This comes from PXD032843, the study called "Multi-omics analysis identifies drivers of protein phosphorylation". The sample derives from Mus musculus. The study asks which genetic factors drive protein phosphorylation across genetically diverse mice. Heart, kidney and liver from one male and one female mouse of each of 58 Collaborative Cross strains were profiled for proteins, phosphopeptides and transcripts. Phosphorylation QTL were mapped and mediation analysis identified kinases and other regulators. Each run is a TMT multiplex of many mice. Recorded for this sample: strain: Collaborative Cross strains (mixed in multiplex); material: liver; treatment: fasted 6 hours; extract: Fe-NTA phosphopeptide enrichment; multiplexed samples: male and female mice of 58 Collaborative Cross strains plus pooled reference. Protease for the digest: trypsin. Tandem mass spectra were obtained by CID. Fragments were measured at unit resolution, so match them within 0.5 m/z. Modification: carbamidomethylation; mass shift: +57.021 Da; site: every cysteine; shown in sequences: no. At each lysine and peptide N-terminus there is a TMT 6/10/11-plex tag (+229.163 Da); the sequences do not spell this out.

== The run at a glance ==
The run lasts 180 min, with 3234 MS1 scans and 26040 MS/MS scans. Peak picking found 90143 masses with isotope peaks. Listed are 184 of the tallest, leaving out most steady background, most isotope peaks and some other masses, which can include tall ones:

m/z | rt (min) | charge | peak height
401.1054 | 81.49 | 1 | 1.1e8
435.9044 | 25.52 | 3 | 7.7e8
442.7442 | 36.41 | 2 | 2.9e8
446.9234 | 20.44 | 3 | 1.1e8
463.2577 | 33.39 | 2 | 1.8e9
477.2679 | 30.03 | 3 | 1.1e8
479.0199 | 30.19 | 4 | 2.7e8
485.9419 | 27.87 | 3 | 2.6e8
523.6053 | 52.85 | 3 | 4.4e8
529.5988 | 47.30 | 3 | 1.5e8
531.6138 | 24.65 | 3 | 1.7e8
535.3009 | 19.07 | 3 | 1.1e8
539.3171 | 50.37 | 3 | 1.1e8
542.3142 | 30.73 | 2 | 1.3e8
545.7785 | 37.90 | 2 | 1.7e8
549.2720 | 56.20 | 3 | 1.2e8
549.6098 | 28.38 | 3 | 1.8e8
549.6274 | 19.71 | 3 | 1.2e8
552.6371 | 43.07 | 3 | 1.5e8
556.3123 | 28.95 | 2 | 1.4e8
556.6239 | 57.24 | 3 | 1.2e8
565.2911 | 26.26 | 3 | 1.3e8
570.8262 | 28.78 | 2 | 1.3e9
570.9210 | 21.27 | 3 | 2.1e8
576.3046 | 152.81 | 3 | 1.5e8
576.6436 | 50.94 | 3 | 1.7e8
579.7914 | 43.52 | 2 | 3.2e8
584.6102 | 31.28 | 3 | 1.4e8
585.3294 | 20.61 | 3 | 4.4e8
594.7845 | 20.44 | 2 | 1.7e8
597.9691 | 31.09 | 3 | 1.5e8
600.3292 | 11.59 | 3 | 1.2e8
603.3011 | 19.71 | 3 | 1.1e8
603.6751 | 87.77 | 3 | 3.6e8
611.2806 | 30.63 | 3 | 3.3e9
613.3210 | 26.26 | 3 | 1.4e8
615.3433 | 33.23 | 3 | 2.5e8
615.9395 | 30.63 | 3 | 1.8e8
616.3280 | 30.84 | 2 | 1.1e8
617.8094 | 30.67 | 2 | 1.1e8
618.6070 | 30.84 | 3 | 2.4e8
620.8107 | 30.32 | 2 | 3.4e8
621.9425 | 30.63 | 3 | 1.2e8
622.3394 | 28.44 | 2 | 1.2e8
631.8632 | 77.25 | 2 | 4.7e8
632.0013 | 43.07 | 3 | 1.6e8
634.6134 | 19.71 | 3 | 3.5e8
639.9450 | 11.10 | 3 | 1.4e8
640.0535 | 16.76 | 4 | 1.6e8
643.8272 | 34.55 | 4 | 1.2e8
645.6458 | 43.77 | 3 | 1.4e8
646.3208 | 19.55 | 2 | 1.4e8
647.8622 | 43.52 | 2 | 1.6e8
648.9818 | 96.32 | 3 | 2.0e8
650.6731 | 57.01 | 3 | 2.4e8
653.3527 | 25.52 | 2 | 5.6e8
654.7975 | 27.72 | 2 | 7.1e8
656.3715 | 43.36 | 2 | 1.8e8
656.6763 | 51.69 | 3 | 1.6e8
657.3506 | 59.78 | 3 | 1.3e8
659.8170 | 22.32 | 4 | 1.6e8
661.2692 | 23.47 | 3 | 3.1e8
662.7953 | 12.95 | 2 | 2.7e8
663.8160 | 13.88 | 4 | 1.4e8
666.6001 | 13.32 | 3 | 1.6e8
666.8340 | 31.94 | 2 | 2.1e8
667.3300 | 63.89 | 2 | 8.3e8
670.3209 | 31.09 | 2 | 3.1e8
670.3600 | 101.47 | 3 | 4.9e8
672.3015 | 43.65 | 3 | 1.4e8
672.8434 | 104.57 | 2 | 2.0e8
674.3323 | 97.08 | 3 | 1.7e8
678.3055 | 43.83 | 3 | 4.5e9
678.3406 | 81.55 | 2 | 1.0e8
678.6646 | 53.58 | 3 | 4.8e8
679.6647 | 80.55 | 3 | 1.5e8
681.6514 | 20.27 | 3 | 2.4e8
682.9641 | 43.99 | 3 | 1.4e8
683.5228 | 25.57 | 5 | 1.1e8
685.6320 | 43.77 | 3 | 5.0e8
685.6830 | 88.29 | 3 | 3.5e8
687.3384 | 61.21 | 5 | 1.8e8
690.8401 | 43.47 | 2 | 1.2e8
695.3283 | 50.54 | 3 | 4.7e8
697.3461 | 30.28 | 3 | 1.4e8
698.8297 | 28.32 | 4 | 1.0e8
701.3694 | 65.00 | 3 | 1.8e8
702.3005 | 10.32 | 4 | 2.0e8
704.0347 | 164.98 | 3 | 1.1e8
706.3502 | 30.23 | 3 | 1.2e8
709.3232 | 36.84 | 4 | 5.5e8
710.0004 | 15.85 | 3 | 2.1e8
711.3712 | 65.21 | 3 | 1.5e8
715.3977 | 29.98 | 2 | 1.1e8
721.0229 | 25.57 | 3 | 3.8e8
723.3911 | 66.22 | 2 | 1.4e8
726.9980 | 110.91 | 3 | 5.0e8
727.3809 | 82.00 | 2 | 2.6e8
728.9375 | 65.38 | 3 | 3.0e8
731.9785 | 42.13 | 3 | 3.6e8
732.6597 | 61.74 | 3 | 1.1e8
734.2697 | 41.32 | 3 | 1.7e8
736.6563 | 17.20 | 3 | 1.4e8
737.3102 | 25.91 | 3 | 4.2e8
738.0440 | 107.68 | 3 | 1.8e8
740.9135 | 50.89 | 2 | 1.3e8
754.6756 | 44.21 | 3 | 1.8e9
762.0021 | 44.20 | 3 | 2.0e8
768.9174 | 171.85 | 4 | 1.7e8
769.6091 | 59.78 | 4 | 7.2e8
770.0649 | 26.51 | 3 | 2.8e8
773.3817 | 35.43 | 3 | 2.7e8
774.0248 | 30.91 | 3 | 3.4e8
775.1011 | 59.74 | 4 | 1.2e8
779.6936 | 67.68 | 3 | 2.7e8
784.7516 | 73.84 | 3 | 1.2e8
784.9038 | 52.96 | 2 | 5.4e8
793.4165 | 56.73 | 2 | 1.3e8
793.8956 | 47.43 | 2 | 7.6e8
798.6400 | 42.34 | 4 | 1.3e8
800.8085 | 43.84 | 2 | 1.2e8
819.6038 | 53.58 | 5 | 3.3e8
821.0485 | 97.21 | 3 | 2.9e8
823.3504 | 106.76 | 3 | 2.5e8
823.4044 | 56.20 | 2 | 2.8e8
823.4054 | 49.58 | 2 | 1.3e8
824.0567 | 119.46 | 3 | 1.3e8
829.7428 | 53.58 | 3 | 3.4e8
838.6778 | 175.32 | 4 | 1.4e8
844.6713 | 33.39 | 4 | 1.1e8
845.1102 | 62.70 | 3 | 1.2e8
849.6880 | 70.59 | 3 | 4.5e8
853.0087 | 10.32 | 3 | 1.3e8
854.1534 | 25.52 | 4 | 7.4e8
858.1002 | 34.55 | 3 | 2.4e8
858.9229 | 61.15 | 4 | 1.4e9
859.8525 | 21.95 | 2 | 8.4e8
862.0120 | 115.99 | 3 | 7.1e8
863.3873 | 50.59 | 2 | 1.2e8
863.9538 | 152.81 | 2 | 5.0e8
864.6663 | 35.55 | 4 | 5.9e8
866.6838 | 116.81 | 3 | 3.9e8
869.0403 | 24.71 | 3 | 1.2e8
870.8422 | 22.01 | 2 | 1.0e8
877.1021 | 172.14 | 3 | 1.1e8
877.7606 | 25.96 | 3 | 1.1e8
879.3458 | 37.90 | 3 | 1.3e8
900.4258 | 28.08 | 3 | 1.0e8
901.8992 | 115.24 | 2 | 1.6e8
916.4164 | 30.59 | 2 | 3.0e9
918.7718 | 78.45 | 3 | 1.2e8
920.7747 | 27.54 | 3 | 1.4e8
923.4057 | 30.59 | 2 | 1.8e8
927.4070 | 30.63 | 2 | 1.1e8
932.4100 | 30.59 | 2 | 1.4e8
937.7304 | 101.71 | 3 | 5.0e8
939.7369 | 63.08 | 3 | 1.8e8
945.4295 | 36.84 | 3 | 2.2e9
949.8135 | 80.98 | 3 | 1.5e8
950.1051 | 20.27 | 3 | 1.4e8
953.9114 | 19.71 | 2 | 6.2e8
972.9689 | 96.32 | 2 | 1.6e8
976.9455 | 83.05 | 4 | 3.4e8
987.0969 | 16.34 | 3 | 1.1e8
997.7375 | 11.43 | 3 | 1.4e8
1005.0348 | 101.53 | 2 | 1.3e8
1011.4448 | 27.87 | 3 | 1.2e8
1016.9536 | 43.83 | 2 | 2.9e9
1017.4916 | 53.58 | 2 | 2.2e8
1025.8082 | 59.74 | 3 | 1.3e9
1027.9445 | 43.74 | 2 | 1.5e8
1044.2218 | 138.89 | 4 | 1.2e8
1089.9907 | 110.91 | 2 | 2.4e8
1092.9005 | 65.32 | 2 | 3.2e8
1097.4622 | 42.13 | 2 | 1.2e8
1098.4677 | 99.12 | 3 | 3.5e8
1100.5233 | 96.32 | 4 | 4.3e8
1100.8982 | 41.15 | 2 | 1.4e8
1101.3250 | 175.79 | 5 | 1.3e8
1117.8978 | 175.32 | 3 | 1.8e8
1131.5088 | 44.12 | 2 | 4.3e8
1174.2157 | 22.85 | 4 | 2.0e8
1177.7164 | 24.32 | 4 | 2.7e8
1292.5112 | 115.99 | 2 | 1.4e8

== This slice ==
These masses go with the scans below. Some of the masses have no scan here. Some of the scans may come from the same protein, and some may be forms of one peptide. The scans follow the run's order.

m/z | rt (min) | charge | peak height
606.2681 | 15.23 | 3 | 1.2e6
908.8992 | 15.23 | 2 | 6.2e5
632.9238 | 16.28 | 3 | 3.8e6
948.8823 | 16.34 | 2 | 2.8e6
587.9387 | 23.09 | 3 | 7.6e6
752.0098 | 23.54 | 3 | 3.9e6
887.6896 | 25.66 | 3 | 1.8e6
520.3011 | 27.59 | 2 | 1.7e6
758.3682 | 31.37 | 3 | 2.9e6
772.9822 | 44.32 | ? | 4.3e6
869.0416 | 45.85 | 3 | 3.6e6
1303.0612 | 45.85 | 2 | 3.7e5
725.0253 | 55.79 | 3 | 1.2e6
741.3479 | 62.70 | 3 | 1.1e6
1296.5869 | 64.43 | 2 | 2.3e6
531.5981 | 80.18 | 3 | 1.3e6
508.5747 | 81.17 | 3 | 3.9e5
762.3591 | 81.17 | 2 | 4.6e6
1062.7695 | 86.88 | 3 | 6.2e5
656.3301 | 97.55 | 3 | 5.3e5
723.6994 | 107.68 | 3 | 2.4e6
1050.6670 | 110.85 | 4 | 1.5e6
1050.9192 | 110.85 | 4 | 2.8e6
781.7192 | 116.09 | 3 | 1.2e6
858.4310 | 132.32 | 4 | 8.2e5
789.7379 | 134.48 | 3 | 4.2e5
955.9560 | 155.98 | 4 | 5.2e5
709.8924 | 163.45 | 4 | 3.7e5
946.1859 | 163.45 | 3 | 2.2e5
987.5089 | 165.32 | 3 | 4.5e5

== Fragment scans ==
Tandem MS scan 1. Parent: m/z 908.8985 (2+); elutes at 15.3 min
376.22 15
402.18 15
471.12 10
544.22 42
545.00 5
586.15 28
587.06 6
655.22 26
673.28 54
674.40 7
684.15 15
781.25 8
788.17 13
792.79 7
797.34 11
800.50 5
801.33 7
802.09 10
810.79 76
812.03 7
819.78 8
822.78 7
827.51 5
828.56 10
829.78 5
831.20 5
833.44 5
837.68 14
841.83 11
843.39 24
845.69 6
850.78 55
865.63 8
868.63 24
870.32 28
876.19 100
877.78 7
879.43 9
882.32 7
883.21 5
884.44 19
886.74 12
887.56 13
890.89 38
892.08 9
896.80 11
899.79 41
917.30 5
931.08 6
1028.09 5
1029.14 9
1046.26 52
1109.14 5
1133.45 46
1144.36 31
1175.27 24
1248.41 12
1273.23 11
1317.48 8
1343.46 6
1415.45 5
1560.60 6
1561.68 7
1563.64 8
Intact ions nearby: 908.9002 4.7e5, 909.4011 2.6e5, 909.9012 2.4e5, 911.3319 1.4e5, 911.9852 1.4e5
Match: GDS(ph)DSEEDEPAK 99%
Fragment annotation:
376.22 → y1
402.18 → b2
471.12 → b3-H3PO4
544.22 → y3
586.15 → b4-H3PO4
587.06 → b4-H3PO4 isotope
655.22 → y4-H2O
673.28 → y4 or b5-H3PO4
684.15 → b4
788.17 → y5
802.09 → b6-H3PO4
882.32 → b6-H2O
899.79 → precursor-H2O²⁺
917.30 → y6
931.08 → b7-H3PO4
1029.14 → b7
1046.26 → y7 or b8-H3PO4
1133.45 → y8
1144.36 → b8
1175.27 → b9-H3PO4
1248.41 → y9
1273.23 → b9
1317.48 → y10-H3PO4
1343.46 → b11-H3PO4
1415.45 → y10

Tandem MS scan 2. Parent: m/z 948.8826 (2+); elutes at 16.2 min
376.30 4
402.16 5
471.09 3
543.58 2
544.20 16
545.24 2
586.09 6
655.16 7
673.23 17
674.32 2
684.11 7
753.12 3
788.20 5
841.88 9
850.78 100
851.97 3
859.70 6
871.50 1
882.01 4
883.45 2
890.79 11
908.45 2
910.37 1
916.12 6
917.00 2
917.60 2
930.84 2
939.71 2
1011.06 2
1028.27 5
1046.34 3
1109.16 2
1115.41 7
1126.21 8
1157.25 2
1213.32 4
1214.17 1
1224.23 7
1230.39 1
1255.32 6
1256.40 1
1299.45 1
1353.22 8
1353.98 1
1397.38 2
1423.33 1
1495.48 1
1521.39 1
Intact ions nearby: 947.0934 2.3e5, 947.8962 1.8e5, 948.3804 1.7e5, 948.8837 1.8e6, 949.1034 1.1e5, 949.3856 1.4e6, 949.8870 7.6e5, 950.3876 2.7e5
Compared with scan 1, the neutral mass is about 79.97 Da heavier. Recurring here: that scan's b2, b4, y1, y3 and y5. Moved by the same mass: scan 1's b7 to 1109.16, b8 to 1224.23, b9 to 1353.22, y8 to 1213.32.
Match: GDS(ph)DS(ph)EEDEPAK 99%
Fragment annotation:
376.30 → y1
402.16 → b2
471.09 → b3-H3PO4
544.20 → y3
545.24 → y3 isotope
586.09 → b4-H3PO4
655.16 → y4-H2O
673.23 → y4
674.32 → y4 isotope
684.11 → b4
753.12 → b5-H3PO4
788.20 → y5
882.01 → b6-H3PO4
939.71 → precursor-H2O²⁺
1011.06 → b7-H3PO4
1028.27 → y7-H2O
1046.34 → y7
1109.16 → b7
1115.41 → y8-H3PO4
1126.21 → b8-H3PO4
1213.32 → y8
1214.17 → y8 isotope
1224.23 → b8
1230.39 → y9-H3PO4
1255.32 → b9-H3PO4
1256.40 → b9-H3PO4 isotope
1353.22 → b9
1397.38 → y10-H3PO4
1423.33 → b11-H3PO4
1521.39 → b11

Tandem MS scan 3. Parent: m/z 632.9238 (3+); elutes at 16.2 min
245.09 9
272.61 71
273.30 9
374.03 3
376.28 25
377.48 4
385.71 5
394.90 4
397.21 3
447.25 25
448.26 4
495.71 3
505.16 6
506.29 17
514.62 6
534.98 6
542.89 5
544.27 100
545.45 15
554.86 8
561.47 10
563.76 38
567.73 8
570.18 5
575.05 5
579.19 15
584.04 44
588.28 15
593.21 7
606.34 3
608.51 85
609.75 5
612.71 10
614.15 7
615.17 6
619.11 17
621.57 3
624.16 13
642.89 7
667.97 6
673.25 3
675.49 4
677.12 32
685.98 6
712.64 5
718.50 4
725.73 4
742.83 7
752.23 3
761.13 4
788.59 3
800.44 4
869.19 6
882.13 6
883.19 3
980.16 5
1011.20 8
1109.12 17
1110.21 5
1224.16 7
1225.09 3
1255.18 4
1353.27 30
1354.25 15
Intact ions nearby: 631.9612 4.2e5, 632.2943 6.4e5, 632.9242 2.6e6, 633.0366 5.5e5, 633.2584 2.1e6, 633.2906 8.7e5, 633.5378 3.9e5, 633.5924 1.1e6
The same neutral mass as scan 2, in a different charge state and at about the same time. The peaks in common include scan 2's b7, b8, b9, y1, y3 and y4.
Match: GDS(ph)DS(ph)EEDEPAK 99%
Fragment annotation:
272.61 → y3²⁺
376.28 → y1
377.48 → y1 isotope
447.25 → y2
448.26 → y2 isotope
506.29 → b7-H3PO4²⁺
544.27 → y3
545.45 → y3 isotope
554.86 → b7²⁺
563.76 → b8-H3PO4²⁺
612.71 → b8²⁺
673.25 → y4
677.12 → b9²⁺
725.73 → b10²⁺
752.23 → b11-H2O²⁺
761.13 → b11²⁺
882.13 → b6-H3PO4
883.19 → b6-H3PO4 isotope
980.16 → b6
1011.20 → b7-H3PO4
1109.12 → b7
1110.21 → b7 isotope
1224.16 → b8
1225.09 → b8 isotope
1353.27 → b9
1354.25 → b9 isotope

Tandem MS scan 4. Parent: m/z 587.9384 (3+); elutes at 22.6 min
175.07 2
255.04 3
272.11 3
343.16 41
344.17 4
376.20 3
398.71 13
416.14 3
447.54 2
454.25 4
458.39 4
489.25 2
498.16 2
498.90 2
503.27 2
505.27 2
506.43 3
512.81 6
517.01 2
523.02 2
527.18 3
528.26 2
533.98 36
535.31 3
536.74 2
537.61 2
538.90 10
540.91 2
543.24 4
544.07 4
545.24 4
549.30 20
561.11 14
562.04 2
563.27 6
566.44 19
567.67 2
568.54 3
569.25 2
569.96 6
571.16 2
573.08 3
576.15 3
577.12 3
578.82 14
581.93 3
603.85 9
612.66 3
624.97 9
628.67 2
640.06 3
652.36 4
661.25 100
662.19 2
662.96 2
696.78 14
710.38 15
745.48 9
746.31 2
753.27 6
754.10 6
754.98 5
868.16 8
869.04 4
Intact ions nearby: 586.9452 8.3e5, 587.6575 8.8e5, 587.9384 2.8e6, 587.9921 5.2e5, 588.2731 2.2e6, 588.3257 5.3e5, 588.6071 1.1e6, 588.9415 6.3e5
Match: GESSYDRLS(ph)DAPR 99%
Fragment annotation:
175.07 → y1
272.11 → y2
343.16 → y3
398.71 → y7-H3PO4²⁺
416.14 → b2
512.81 → b7²⁺
527.18 → y5-H3PO4
603.85 → b9-H3PO4²⁺
624.97 → y5 or y11-H3PO4²⁺
661.25 → b10-H3PO4²⁺
696.78 → b11-H3PO4²⁺
710.38 → b10²⁺
745.48 → b12-H3PO4²⁺
753.27 → b5

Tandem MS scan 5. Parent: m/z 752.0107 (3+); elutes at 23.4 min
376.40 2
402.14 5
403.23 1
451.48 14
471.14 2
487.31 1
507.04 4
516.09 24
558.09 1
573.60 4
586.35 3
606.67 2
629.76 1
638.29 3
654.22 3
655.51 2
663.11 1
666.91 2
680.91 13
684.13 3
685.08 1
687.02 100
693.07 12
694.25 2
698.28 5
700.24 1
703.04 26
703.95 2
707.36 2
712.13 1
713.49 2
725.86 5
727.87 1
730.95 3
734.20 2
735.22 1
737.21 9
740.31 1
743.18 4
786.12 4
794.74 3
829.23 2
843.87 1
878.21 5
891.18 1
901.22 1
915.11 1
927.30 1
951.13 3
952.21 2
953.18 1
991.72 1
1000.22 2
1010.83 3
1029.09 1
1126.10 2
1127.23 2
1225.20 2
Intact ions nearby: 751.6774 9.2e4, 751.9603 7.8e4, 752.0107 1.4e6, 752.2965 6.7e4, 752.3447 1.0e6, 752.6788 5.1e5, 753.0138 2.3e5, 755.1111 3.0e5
Match: GDS(ph)DS(ph)EEDEPAKK 99%
Fragment annotation:
402.14 → b2
403.23 → b2 isotope
451.48 → y4²⁺
516.09 → y5²⁺
573.60 → y6²⁺
586.35 → b4-H3PO4
684.13 → b4
685.08 → b4 isotope
725.86 → b10²⁺
737.21 → y9-H3PO4²⁺
786.12 → y9²⁺
794.74 → y10-H3PO4²⁺
878.21 → y11-H3PO4²⁺

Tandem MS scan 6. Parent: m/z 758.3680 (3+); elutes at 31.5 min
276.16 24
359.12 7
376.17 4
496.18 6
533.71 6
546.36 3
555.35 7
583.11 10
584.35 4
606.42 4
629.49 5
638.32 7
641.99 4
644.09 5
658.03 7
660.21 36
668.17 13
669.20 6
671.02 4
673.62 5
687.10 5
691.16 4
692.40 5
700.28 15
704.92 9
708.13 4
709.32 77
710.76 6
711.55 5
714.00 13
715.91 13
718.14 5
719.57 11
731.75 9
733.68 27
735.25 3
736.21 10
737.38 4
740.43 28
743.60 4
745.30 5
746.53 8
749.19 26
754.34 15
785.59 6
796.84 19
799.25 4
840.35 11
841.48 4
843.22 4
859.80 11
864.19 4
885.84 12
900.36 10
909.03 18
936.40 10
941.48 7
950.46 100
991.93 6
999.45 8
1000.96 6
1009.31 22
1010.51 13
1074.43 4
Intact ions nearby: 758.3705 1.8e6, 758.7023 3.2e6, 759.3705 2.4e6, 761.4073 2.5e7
Match: EHSPYGPSPLGRPPS(ph)ETR 60%; EHSPYGPS(ph)PLGRPPSETR 35%
Fragment annotation for the first candidate:
276.16 → y2
359.12 → b1
496.18 → b2
546.36 → y10-H3PO4²⁺
555.35 → a3
583.11 → b3
638.32 → y12-H3PO4²⁺
715.91 → y13²⁺
749.19 → y6-NH3
754.34 → b12²⁺
796.84 → y15-H3PO4²⁺
840.35 → y16-H3PO4²⁺
843.22 → b5
885.84 → b15-H3PO4²⁺
900.36 → b6
909.03 → y17-H3PO4²⁺
950.46 → b16-H3PO4²⁺
999.45 → b16²⁺
1000.96 → b17-H3PO4²⁺

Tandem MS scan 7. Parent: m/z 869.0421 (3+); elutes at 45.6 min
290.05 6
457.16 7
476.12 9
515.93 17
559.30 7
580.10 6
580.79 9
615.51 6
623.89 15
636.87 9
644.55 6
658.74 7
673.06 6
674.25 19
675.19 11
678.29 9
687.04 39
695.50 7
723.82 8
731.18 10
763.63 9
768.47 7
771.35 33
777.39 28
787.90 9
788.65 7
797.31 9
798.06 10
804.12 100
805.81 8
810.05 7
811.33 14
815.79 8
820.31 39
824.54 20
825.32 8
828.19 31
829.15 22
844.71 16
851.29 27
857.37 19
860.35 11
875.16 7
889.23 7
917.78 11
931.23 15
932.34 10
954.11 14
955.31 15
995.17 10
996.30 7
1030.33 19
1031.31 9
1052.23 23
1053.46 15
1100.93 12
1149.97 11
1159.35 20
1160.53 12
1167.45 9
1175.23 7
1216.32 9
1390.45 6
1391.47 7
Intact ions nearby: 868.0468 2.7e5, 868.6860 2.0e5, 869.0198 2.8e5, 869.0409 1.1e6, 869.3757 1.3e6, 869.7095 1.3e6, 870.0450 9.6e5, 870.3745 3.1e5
Match: AEENNSGVESSGYGS(ph)PGPTWDR 98%
Fragment annotation:
290.05 → y2
476.12 → y3
580.10 → b9²⁺
636.87 → y11²⁺
673.06 → b4
674.25 → y5
675.19 → y5 isotope
687.04 → b12-H2O²⁺
695.50 → b12²⁺
723.82 → y13²⁺
731.18 → y6
777.39 → b13²⁺
805.81 → b14²⁺
828.19 → y7
857.37 → y16-H2O²⁺ or b6-NH3
917.78 → y18-H3PO4²⁺ or b17-H3PO4²⁺
931.23 → b7
932.34 → b7 isotope
995.17 → y8
996.30 → y8 isotope
1030.33 → b8
1031.31 → b8 isotope
1052.23 → y9
1159.35 → b9
1160.53 → b9 isotope
1216.32 → b21²⁺
1390.45 → b12
1391.47 → b12 isotope

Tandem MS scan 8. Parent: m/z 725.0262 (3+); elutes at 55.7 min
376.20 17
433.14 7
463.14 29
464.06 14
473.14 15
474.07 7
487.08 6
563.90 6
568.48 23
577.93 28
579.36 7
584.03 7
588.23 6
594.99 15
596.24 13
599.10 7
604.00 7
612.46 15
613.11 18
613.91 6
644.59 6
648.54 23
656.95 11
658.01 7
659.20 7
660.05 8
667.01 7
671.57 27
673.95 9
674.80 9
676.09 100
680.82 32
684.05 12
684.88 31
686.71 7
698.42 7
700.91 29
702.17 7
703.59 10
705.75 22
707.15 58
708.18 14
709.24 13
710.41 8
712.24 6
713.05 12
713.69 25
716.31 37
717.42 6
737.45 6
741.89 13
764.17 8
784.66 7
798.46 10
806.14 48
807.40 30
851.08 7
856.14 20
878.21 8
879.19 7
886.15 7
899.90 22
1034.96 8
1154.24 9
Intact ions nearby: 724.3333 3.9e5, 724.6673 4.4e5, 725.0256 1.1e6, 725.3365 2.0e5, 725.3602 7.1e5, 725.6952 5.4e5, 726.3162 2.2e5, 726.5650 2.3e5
Match: LAS(ph)PQPSYAADANDSK 85%
Fragment annotation:
376.20 → y1
463.14 → y2
563.90 → b9-H3PO4²⁺
577.93 → y3
599.10 → b10-H3PO4²⁺
613.11 → b9²⁺
648.54 → b10²⁺
656.95 → b11-H3PO4²⁺
684.05 → y11²⁺
705.75 → b11²⁺
798.46 → b13²⁺
806.14 → b5
856.14 → b14²⁺
878.21 → y6

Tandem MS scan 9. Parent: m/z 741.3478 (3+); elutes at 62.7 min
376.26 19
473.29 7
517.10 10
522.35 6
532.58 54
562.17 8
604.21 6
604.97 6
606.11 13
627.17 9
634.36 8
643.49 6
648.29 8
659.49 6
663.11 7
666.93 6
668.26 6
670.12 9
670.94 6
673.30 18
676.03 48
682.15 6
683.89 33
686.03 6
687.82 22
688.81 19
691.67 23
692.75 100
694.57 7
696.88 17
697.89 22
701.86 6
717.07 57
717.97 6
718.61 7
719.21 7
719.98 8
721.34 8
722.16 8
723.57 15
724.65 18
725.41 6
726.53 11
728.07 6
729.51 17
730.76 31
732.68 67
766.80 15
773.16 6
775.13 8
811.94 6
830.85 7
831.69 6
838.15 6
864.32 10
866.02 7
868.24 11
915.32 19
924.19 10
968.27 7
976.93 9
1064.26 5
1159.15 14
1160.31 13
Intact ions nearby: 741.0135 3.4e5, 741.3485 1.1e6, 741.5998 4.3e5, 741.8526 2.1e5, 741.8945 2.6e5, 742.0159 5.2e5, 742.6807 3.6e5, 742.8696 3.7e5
Match: GACST(ph)PEM(ox)PQFESVK 70%; GACS(ph)TPEM(ox)PQFESVK 30%
Fragment annotation for the first candidate:
376.26 → y1
532.58 → y7²⁺
562.17 → y3
606.11 → y8²⁺
673.30 → y4-H2O
683.89 → b10-H2O²⁺
692.75 → b10²⁺
766.80 → b11²⁺
830.85 → b12²⁺
924.19 → b14²⁺ or y13-H2O²⁺

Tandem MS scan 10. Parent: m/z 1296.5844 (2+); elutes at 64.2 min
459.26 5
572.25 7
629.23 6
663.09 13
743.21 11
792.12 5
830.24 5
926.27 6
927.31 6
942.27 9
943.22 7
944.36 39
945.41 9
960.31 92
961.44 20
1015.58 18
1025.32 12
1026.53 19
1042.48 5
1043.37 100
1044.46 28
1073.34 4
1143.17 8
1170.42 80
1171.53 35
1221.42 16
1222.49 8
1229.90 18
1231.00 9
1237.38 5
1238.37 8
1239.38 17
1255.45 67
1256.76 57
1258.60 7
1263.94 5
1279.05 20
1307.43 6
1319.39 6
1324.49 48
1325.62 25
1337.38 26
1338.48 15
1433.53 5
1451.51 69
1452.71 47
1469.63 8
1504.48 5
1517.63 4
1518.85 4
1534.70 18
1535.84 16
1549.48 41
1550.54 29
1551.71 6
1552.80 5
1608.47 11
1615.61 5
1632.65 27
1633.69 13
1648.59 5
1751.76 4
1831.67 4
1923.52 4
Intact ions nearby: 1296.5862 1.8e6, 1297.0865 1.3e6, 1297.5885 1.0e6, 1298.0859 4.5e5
Match: DNLGNSNVPDS(ph)PIPAECEAAGR 99%
Fragment annotation:
459.26 → b2
572.25 → b3
629.23 → b4
663.09 → y6
743.21 → b5
792.12 → y7
830.24 → b6
926.27 → b7-H2O
942.27 → y9-H2O
944.36 → b7
945.41 → b7 isotope
960.31 → y9
961.44 → y9 isotope
1025.32 → b8-H2O
1026.53 → b8-NH3
1043.37 → b8
1044.46 → b8 isotope
1073.34 → y10
1170.42 → y11
1171.53 → y11 isotope
1237.38 → b10-H2O
1238.37 → b10-NH3
1239.38 → y12-H3PO4
1255.45 → b10
1319.39 → y12-H2O
1324.49 → b11-H3PO4
1325.62 → b11-H3PO4 isotope
1337.38 → y12
1338.48 → y12 isotope
1451.51 → y14-H3PO4
1452.71 → y14-H3PO4 isotope
1534.70 → b13-H3PO4
1535.84 → b13-H3PO4 isotope
1549.48 → y14
1615.61 → b13-NH3
1632.65 → b13
1633.69 → b13 isotope
1648.59 → y15
1751.76 → y17-H3PO4

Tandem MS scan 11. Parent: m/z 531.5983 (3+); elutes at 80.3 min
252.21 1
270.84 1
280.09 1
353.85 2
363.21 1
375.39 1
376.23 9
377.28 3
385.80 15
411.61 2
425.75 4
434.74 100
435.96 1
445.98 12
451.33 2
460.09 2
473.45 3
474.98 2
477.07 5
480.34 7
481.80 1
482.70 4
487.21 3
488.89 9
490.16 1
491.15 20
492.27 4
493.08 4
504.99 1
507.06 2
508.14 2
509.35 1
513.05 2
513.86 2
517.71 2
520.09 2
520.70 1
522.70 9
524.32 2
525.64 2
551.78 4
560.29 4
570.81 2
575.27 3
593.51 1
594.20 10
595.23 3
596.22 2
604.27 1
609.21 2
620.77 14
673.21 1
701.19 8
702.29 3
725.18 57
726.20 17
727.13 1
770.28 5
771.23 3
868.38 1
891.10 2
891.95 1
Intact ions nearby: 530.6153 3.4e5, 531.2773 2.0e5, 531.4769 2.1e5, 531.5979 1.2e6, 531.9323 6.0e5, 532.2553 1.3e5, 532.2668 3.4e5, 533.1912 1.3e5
Match: SYNMPS(ph)LDK 99%
Fragment annotation:
376.23 → y1
385.80 → y5-H3PO4²⁺
434.74 → y5²⁺
445.98 → b6-H3PO4²⁺
451.33 → y6-H3PO4²⁺
491.15 → y2
492.27 → y2 isotope
551.78 → b7²⁺
560.29 → b8-H3PO4²⁺
594.20 → b3
595.23 → b3 isotope
609.21 → b8²⁺
725.18 → b4
726.20 → b4 isotope
770.28 → y5-H3PO4

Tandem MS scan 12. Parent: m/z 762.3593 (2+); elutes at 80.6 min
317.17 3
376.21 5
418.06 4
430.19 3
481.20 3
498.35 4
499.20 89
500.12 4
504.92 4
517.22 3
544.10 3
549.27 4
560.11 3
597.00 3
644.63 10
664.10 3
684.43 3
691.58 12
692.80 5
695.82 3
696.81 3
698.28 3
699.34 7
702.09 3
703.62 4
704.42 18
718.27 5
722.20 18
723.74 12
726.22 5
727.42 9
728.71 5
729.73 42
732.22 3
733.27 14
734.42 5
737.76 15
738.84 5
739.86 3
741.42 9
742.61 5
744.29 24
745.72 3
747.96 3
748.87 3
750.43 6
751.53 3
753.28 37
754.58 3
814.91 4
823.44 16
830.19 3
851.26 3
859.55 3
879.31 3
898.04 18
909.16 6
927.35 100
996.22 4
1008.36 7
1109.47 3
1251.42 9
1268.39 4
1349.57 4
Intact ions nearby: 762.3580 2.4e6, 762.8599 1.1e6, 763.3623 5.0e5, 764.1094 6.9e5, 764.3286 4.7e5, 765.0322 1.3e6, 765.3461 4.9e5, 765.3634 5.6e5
Match: SLS(ph)PPWEQDR 99%
Fragment annotation:
317.17 → b1
418.06 → y3
430.19 → b2
499.20 → b3-H3PO4
500.12 → b3-H3PO4 isotope
733.27 → y5
734.42 → y5 isotope
753.28 → precursor-H2O²⁺
879.31 → b6-H3PO4
927.35 → y7
1008.36 → b7-H3PO4
1109.47 → y9-H3PO4
1251.42 → b9-H3PO4
1349.57 → b9

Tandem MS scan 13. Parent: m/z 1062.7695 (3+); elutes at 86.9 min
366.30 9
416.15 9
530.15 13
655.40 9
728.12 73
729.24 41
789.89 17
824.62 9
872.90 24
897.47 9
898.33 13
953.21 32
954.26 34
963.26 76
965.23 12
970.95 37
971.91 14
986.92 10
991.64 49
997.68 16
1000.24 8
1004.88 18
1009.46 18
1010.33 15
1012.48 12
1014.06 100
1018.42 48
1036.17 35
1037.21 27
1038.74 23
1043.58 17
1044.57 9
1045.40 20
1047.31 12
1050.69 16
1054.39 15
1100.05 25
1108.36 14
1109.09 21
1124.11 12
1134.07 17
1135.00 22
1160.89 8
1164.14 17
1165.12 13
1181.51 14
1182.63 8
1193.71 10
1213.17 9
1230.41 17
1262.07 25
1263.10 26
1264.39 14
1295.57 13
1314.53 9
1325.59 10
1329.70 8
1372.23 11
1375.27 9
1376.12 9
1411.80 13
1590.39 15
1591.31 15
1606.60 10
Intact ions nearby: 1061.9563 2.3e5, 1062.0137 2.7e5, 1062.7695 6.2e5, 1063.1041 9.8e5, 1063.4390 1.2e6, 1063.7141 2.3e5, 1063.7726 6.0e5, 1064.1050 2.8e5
Match: ADNPTPQTPGTSSLSQLGAYGDS(ph)EDS(ph)DS 35%; ADNPTPQTPGTSSLSQLGAYGDS(ph)EDSDS(ph) 30%; ADNPTPQTPGTSSLSQLGAYGDSEDS(ph)DS(ph) 20%
Fragment annotation for the first candidate:
416.15 → b2
530.15 → b3
728.12 → b5
729.24 → b5 isotope
789.89 → b14-H2O²⁺
897.47 → b16-H2O²⁺
953.21 → b7
954.26 → b17-H2O²⁺
963.26 → b17²⁺
970.95 → y8
971.91 → y8 isotope
991.64 → b18²⁺
1036.17 → y9-H3PO4 or b8-H2O
1054.39 → b8
1108.36 → b20²⁺
1134.07 → y9
1164.14 → y11-H3PO4
1165.12 → y11-H3PO4 isotope
1262.07 → y11
1375.27 → y12
1376.12 → y12 isotope
1590.39 → y14
1591.31 → y14 isotope

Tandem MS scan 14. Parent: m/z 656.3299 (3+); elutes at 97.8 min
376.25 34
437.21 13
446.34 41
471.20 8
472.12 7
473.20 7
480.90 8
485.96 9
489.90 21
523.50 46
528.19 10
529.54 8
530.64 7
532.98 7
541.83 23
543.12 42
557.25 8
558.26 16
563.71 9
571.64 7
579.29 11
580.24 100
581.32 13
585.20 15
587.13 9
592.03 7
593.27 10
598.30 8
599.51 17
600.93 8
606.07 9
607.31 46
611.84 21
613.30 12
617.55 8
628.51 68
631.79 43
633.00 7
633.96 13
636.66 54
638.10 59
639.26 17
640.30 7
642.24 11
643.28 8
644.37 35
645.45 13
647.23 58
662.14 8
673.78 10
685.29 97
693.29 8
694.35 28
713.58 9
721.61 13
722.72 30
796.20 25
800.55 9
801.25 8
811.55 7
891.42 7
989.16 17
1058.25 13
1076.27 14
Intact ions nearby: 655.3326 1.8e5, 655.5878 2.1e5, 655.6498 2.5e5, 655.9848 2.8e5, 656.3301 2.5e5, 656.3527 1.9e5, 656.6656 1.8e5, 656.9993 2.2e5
Match: AYS(ph)PTCSPTLGFK 75%; AY(ph)SPTCSPTLGFK 15%
Fragment annotation for the first candidate:
376.25 → y1
446.34 → y6²⁺ or b6-H3PO4²⁺
489.90 → y7²⁺ or b7-H3PO4²⁺
523.50 → y2
529.54 → b7-H2O²⁺
580.24 → y3
581.32 → y3 isotope
587.13 → b8²⁺
638.10 → b9²⁺
673.78 → b11-H3PO4²⁺
685.29 → b10-H2O²⁺
693.29 → y4
694.35 → b10²⁺
722.72 → b11²⁺
796.20 → b12²⁺
801.25 → a5
989.16 → b6
1076.27 → b7

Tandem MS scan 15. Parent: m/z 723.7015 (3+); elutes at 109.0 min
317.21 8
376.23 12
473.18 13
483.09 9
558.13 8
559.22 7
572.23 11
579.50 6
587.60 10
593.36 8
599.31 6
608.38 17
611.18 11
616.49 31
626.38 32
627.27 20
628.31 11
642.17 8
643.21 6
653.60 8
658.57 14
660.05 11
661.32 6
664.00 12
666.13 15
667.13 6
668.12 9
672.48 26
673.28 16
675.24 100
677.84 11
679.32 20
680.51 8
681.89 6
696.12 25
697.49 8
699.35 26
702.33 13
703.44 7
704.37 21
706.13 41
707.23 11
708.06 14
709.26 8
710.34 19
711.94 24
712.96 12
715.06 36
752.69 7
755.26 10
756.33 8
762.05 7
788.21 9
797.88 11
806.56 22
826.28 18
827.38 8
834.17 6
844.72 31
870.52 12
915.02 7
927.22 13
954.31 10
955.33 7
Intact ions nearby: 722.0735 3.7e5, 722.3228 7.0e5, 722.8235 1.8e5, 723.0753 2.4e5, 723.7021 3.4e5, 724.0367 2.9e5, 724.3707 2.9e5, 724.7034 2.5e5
Match: LLGEIAQGNENY(ph)AGIAAR 90%
Fragment annotation:
317.21 → y3
599.31 → y11-H2O²⁺
608.38 → y11²⁺
672.48 → y12²⁺
708.06 → y13²⁺
806.56 → b12²⁺
870.52 → b14²⁺
927.22 → b15²⁺

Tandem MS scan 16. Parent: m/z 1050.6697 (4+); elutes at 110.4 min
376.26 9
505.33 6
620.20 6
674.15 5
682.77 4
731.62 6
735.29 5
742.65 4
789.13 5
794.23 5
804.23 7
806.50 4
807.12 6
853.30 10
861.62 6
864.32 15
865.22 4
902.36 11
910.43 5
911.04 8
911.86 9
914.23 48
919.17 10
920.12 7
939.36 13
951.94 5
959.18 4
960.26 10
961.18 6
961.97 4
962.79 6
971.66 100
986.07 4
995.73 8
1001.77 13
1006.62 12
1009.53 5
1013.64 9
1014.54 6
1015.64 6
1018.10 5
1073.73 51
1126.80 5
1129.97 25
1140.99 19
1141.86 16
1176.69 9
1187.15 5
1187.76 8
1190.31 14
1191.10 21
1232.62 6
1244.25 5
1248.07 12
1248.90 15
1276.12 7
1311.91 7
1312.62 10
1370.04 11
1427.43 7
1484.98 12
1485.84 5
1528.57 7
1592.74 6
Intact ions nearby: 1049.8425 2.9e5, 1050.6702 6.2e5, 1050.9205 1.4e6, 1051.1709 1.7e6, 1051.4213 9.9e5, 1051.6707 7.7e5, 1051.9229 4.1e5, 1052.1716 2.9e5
Match: FSEM(ox)MDHMGGDEDVDLPEVDGADDDSQDS(ph)DDEK 40%; FSEMM(ox)DHMGGDEDVDLPEVDGADDDSQDS(ph)DDEK 40%; FSEMMDHM(ox)GGDEDVDLPEVDGADDDSQDS(ph)DDEK 15%
Fragment annotation for the first candidate:
376.26 → y1
505.33 → y2
620.20 → y3
682.77 → y10-H3PO4²⁺
735.29 → y4
853.30 → b5-H2O or y13²⁺
864.32 → b13²⁺
902.36 → y5
911.04 → y14²⁺
914.23 → b14²⁺
960.26 → y15²⁺
971.66 → b15²⁺
1073.73 → y17²⁺
1129.97 → y18²⁺
1140.99 → b18²⁺
1187.76 → y19²⁺
1190.31 → b19²⁺
1232.62 → y8
1248.07 → b20²⁺
1370.04 → b23²⁺
1484.98 → b25²⁺

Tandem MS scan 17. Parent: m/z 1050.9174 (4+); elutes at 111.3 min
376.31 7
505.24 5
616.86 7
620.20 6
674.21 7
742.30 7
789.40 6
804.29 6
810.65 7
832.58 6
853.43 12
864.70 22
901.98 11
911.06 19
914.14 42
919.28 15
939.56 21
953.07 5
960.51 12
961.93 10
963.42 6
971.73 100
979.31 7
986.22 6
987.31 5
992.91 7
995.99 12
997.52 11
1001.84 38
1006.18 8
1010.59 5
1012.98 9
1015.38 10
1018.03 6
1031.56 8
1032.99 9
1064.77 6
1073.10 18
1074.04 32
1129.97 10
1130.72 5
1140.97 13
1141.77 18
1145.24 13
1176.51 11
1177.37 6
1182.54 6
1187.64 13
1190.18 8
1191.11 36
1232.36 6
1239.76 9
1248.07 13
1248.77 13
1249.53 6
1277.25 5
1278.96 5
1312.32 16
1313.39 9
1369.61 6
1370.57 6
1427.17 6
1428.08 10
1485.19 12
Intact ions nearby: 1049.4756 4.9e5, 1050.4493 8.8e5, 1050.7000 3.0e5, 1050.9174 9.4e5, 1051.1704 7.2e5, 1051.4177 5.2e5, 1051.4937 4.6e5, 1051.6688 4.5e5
Match: FSEM(ox)MDHMGGDEDVDLPEVDGADDDSQDS(ph)DDEK selected as M+1 45%; FSEMM(ox)DHMGGDEDVDLPEVDGADDDSQDS(ph)DDEK selected as M+1 40%; FSEMMDHM(ox)GGDEDVDLPEVDGADDDSQDS(ph)DDEK selected as M+1 10%
Fragment annotation for the first candidate:
376.31 → y1
505.24 → y2
616.86 → y8²⁺
620.20 → y3
674.21 → y9²⁺
742.30 → b11²⁺
789.40 → y11²⁺
853.43 → b5-H2O or y13²⁺
864.70 → b13²⁺
911.06 → y14²⁺
914.14 → b14²⁺
919.28 → y6-H3PO4
960.51 → y15²⁺
971.73 → b15²⁺
1129.97 → y18²⁺
1140.97 → b18²⁺
1145.24 → y7
1187.64 → y19²⁺
1232.36 → y8
1248.07 → b20²⁺
1312.32 → b22²⁺
1369.61 → b23²⁺
1427.17 → b24²⁺

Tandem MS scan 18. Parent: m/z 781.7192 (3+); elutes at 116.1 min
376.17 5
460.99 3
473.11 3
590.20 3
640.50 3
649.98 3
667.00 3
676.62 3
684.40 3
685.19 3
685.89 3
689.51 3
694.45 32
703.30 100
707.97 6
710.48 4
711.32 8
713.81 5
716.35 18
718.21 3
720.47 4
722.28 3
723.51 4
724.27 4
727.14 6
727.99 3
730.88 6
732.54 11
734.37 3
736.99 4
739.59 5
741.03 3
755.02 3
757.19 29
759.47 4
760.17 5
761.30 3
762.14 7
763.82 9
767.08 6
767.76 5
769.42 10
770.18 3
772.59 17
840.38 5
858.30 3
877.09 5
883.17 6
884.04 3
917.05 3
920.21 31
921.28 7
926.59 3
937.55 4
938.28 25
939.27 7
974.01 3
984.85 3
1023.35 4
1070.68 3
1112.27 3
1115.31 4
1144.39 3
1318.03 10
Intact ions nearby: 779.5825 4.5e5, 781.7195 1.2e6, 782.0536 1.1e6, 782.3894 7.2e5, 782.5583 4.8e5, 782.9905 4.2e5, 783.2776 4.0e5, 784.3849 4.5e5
Match: LLS(ph)DSLPPSTGTFQEAQSR 75%; LLSDS(ph)LPPSTGTFQEAQSR 15%
Fragment annotation for the first candidate:
590.20 → y5
694.45 → y13-H2O²⁺
703.30 → y13²⁺
718.21 → y6
937.55 → b7-H3PO4
938.28 → b6
939.27 → b6 isotope
1023.35 → y9

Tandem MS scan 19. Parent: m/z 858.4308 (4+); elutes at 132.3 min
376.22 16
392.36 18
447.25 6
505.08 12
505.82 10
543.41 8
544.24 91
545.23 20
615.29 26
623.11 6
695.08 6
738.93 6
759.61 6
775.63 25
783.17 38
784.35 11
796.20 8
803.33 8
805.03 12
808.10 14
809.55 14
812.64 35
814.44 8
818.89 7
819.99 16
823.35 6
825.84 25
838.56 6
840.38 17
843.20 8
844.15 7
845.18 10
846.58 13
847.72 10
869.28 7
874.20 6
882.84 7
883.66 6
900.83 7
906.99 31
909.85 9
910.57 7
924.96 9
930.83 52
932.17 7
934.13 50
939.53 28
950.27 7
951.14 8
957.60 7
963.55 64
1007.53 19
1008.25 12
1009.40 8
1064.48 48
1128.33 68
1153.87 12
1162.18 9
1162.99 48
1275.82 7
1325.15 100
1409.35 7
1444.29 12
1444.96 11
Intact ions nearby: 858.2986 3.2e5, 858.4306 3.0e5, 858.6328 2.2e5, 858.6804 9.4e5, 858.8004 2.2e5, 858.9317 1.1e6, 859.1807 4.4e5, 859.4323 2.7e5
Match: LSVGEQPDVAHDPYEFLQS(ph)PEPAAPAK 98%
Fragment annotation:
376.22 → y1
392.36 → y6²⁺
447.25 → y2
544.24 → y3
545.23 → y3 isotope
615.29 → y4
783.17 → y6 or y12²⁺
838.56 → y13-H2O²⁺
843.20 → b6
869.28 → b14²⁺
924.96 → b15-H2O²⁺
934.13 → b15²⁺
1007.53 → b16²⁺
1064.48 → b17²⁺
1128.33 → b18²⁺
1162.99 → b19-H3PO4²⁺
1275.82 → b21-H3PO4²⁺
1444.29 → b24²⁺

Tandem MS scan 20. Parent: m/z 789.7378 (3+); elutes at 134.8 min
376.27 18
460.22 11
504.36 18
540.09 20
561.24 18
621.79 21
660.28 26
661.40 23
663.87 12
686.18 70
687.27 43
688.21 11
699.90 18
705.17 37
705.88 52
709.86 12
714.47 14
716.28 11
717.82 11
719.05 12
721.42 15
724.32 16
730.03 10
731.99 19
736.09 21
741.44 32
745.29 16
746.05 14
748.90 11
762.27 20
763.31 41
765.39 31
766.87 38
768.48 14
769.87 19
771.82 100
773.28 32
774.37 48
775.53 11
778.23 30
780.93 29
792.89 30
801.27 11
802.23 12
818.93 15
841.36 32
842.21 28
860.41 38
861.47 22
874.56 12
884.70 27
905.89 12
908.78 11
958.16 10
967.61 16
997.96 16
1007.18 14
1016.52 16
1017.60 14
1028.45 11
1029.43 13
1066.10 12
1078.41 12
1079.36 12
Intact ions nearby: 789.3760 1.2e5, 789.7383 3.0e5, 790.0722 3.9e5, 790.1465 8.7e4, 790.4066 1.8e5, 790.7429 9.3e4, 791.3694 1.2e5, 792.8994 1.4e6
Match: AFIVLSPAYAS(ph)HDPEALTR 95%
Fragment annotation:
460.22 → y4
561.24 → b3
660.28 → b4
686.18 → y6
705.88 → y12²⁺
748.90 → y14-H3PO4²⁺
773.28 → b5
801.27 → y7
841.36 → b13²⁺
860.41 → b6
861.47 → b6 isotope
1028.45 → b8
1078.41 → y10-H3PO4

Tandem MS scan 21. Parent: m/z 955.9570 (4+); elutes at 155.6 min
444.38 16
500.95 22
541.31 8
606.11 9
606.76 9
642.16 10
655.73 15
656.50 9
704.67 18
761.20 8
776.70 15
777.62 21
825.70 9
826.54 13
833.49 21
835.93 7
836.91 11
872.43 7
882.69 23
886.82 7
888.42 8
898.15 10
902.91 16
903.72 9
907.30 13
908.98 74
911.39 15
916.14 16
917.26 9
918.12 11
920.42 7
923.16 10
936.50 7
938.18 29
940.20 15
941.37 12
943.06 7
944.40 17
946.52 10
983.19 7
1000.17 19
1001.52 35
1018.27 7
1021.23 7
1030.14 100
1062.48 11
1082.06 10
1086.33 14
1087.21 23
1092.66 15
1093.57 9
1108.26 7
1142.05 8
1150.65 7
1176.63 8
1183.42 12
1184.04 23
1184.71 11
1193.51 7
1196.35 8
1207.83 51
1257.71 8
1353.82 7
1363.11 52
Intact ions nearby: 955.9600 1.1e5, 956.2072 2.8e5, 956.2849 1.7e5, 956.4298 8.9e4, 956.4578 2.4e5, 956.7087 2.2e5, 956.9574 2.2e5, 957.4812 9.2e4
Match: SSHYGGS(ph)LPNVNQIGCGLAEFQSPLHSPLDSSR 60%; SS(ph)HYGGSLPNVNQIGCGLAEFQSPLHSPLDSSR 15%; S(ph)SHYGGSLPNVNQIGCGLAEFQSPLHSPLDSSR 15%
Fragment annotation for the first candidate:
444.38 → b7-H3PO4²⁺
500.95 → b8-H3PO4²⁺
541.31 → b3
833.49 → b14-H3PO4²⁺
835.93 → y15²⁺
882.69 → b14²⁺
1062.48 → b19-H3PO4²⁺
1086.33 → y20²⁺

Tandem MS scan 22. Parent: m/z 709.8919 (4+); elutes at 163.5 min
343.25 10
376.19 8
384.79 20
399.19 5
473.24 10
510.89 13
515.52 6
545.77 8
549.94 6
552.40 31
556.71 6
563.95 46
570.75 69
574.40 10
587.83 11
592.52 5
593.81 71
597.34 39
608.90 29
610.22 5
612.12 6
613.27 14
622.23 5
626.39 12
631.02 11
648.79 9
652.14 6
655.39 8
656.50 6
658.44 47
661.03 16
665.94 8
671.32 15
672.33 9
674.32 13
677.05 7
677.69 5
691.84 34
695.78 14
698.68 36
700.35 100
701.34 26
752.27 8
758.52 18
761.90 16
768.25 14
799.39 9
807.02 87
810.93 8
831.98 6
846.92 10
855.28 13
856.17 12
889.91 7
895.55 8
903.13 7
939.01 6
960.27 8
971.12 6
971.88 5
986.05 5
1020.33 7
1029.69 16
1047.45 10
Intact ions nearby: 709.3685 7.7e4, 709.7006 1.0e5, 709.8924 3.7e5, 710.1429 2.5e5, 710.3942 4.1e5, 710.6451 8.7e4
Match: LPPYPYS(ph)PPSLVIPTHPPTPK 98%
Fragment annotation:
343.25 → b1
376.19 → y1
384.79 → y5²⁺
473.24 → y2
552.40 → y8²⁺
570.75 → y14³⁺
574.40 → y3
593.81 → y15-H3PO4³⁺
608.90 → y9²⁺
626.39 → y15³⁺
658.44 → y10²⁺
671.32 → y4
672.33 → y4 isotope
695.78 → b10-H2O²⁺
700.35 → b4
701.34 → b4 isotope
752.27 → b11-H2O²⁺
758.52 → y12²⁺
768.25 → y5
807.02 → y13²⁺
810.93 → b12²⁺
889.91 → y15-H3PO4²⁺
939.01 → y15²⁺
960.27 → b6
986.05 → b16-H3PO4²⁺

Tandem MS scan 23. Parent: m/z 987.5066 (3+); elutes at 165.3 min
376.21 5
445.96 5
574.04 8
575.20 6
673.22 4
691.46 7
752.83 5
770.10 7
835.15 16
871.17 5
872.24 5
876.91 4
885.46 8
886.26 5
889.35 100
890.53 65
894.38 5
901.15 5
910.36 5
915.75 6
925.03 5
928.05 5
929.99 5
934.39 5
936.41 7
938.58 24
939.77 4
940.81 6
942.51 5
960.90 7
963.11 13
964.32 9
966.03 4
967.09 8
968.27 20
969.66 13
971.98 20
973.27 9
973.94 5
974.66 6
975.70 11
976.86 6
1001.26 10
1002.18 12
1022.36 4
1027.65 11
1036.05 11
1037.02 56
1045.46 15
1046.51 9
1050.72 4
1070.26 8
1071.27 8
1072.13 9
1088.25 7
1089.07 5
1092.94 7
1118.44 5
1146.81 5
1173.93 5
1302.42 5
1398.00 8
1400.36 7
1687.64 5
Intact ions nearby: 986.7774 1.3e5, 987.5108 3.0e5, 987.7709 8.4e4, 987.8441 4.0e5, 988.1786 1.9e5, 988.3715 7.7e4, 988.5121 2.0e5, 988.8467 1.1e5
Match: QFS(ph)PTMSPTLSSITQGVPLDTSK 45%; QFSPTMS(ph)PTLSSITQGVPLDTSK 20%; QFSPT(ph)MSPTLSSITQGVPLDTSK 10%
Fragment annotation for the first candidate:
376.21 → y1
574.04 → b3-H3PO4
885.46 → b14-H2O²⁺
889.35 → y6
890.53 → y6 isotope
894.38 → b14²⁺
971.98 → y17-NH3²⁺ or y17-H2O²⁺
973.27 → a6
1001.26 → b6
1027.65 → b17-H2O²⁺ or y8-H2O
1036.05 → b18-H3PO4²⁺
1045.46 → y8
1046.51 → y8 isotope
1070.26 → b7-H2O
1071.27 → b7-NH3
1088.25 → b7
1089.07 → b7 isotope

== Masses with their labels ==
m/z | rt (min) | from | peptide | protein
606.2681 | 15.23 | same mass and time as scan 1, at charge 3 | GDS(ph)DSEEDEPAK | Prcc
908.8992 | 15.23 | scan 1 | GDS(ph)DSEEDEPAK | Prcc
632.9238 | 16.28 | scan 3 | GDS(ph)DS(ph)EEDEPAK | Prcc
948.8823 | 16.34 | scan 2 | GDS(ph)DS(ph)EEDEPAK | Prcc
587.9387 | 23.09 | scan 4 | GESSYDRLS(ph)DAPR | Mia2
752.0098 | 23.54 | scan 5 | GDS(ph)DS(ph)EEDEPAKK | Prcc
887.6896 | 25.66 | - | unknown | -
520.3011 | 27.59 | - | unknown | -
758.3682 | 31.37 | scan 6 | EHSPYGPSPLGRPPS(ph)ETR (site uncertain) | Mia2
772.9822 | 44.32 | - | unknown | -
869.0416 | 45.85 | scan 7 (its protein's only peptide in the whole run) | AEENNSGVESSGYGS(ph)PGPTWDR | Dhx9 (rests on one peptide)
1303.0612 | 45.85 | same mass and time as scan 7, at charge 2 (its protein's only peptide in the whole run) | AEENNSGVESSGYGS(ph)PGPTWDR | Dhx9 (rests on one peptide)
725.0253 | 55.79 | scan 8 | LAS(ph)PQPSYAADANDSK | Ahdc1
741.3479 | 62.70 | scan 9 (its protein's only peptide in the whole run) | GACST(ph)PEM(ox)PQFESVK (site uncertain) | Epb41l1 (rests on one peptide)
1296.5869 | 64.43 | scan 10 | DNLGNSNVPDS(ph)PIPAECEAAGR | Mia2
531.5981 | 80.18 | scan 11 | SYNMPS(ph)LDK | Mia2
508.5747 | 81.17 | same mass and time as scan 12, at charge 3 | SLS(ph)PPWEQDR | Mia2
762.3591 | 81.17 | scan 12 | SLS(ph)PPWEQDR | Mia2
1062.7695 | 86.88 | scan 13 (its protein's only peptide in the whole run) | ADNPTPQTPGTSSLSQLGAYGDS(ph)EDS(ph)DS (site uncertain) | Yju2 (rests on one peptide)
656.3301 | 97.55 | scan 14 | AYS(ph)PTCSPTLGFK (site uncertain) | Ahdc1
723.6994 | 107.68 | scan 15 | LLGEIAQGNENY(ph)AGIAAR | Tln1
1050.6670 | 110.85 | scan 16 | FSEM(ox)MDHMGGDEDVDLPEVDGADDDSQDS(ph)DDEK (site uncertain) | Ptges3
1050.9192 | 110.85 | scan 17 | FSEM(ox)MDHMGGDEDVDLPEVDGADDDSQDS(ph)DDEK selected as M+1 (site uncertain) | Ptges3
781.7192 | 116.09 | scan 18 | LLS(ph)DSLPPSTGTFQEAQSR (site uncertain) | Tln1
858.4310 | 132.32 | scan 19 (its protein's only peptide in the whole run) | LSVGEQPDVAHDPYEFLQS(ph)PEPAAPAK | Brd9 (rests on one peptide)
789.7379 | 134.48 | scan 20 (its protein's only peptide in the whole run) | AFIVLSPAYAS(ph)HDPEALTR | Acsm5 (rests on one peptide)
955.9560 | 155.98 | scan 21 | SSHYGGS(ph)LPNVNQIGCGLAEFQSPLHSPLDSSR (site uncertain) | Crtc2
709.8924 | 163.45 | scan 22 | LPPYPYS(ph)PPSLVIPTHPPTPK | Crtc2
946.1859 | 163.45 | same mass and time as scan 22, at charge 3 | LPPYPYS(ph)PPSLVIPTHPPTPK | Crtc2
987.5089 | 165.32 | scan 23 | QFS(ph)PTMSPTLSSITQGVPLDTSK (only a guess) | Crtc2, if the peptide is right

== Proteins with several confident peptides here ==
- Scans 1, 2, 3 and 5: 2 peptides of Papillary Renal Cell carcinoma (Translocation-associated) (Prcc, Q9EQC8). These scans cover residues 155-167 of its 491 residues.
- Scans 4, 6, 10, 11 and 12: 5 peptides of Melanoma inhibitory activity protein 2 (Mia2, Q91ZV0). These scans cover residues 1110-1127, 1170-1182, 1188-1197, 1235-1243 and 1261-1282 of its 1396 residues.
- Scans 8 and 14: 2 peptides of Transcription factor Gibbin (Ahdc1, Q6PAL7). These scans cover residues 591-606 and 1390-1402 of its 1594 residues.
- Scans 15 and 18: 2 peptides of Talin-1 (Tln1, P26039). These scans cover residues 1105-1122 and 1223-1241 of its 2541 residues.
- Scans 21 and 22: 2 peptides of CREB-regulated transcription coactivator 2 (Crtc2, Q3U182). These scans cover residues 64-96 and 484-504 of its 692 residues. Scan 23 may belong here too.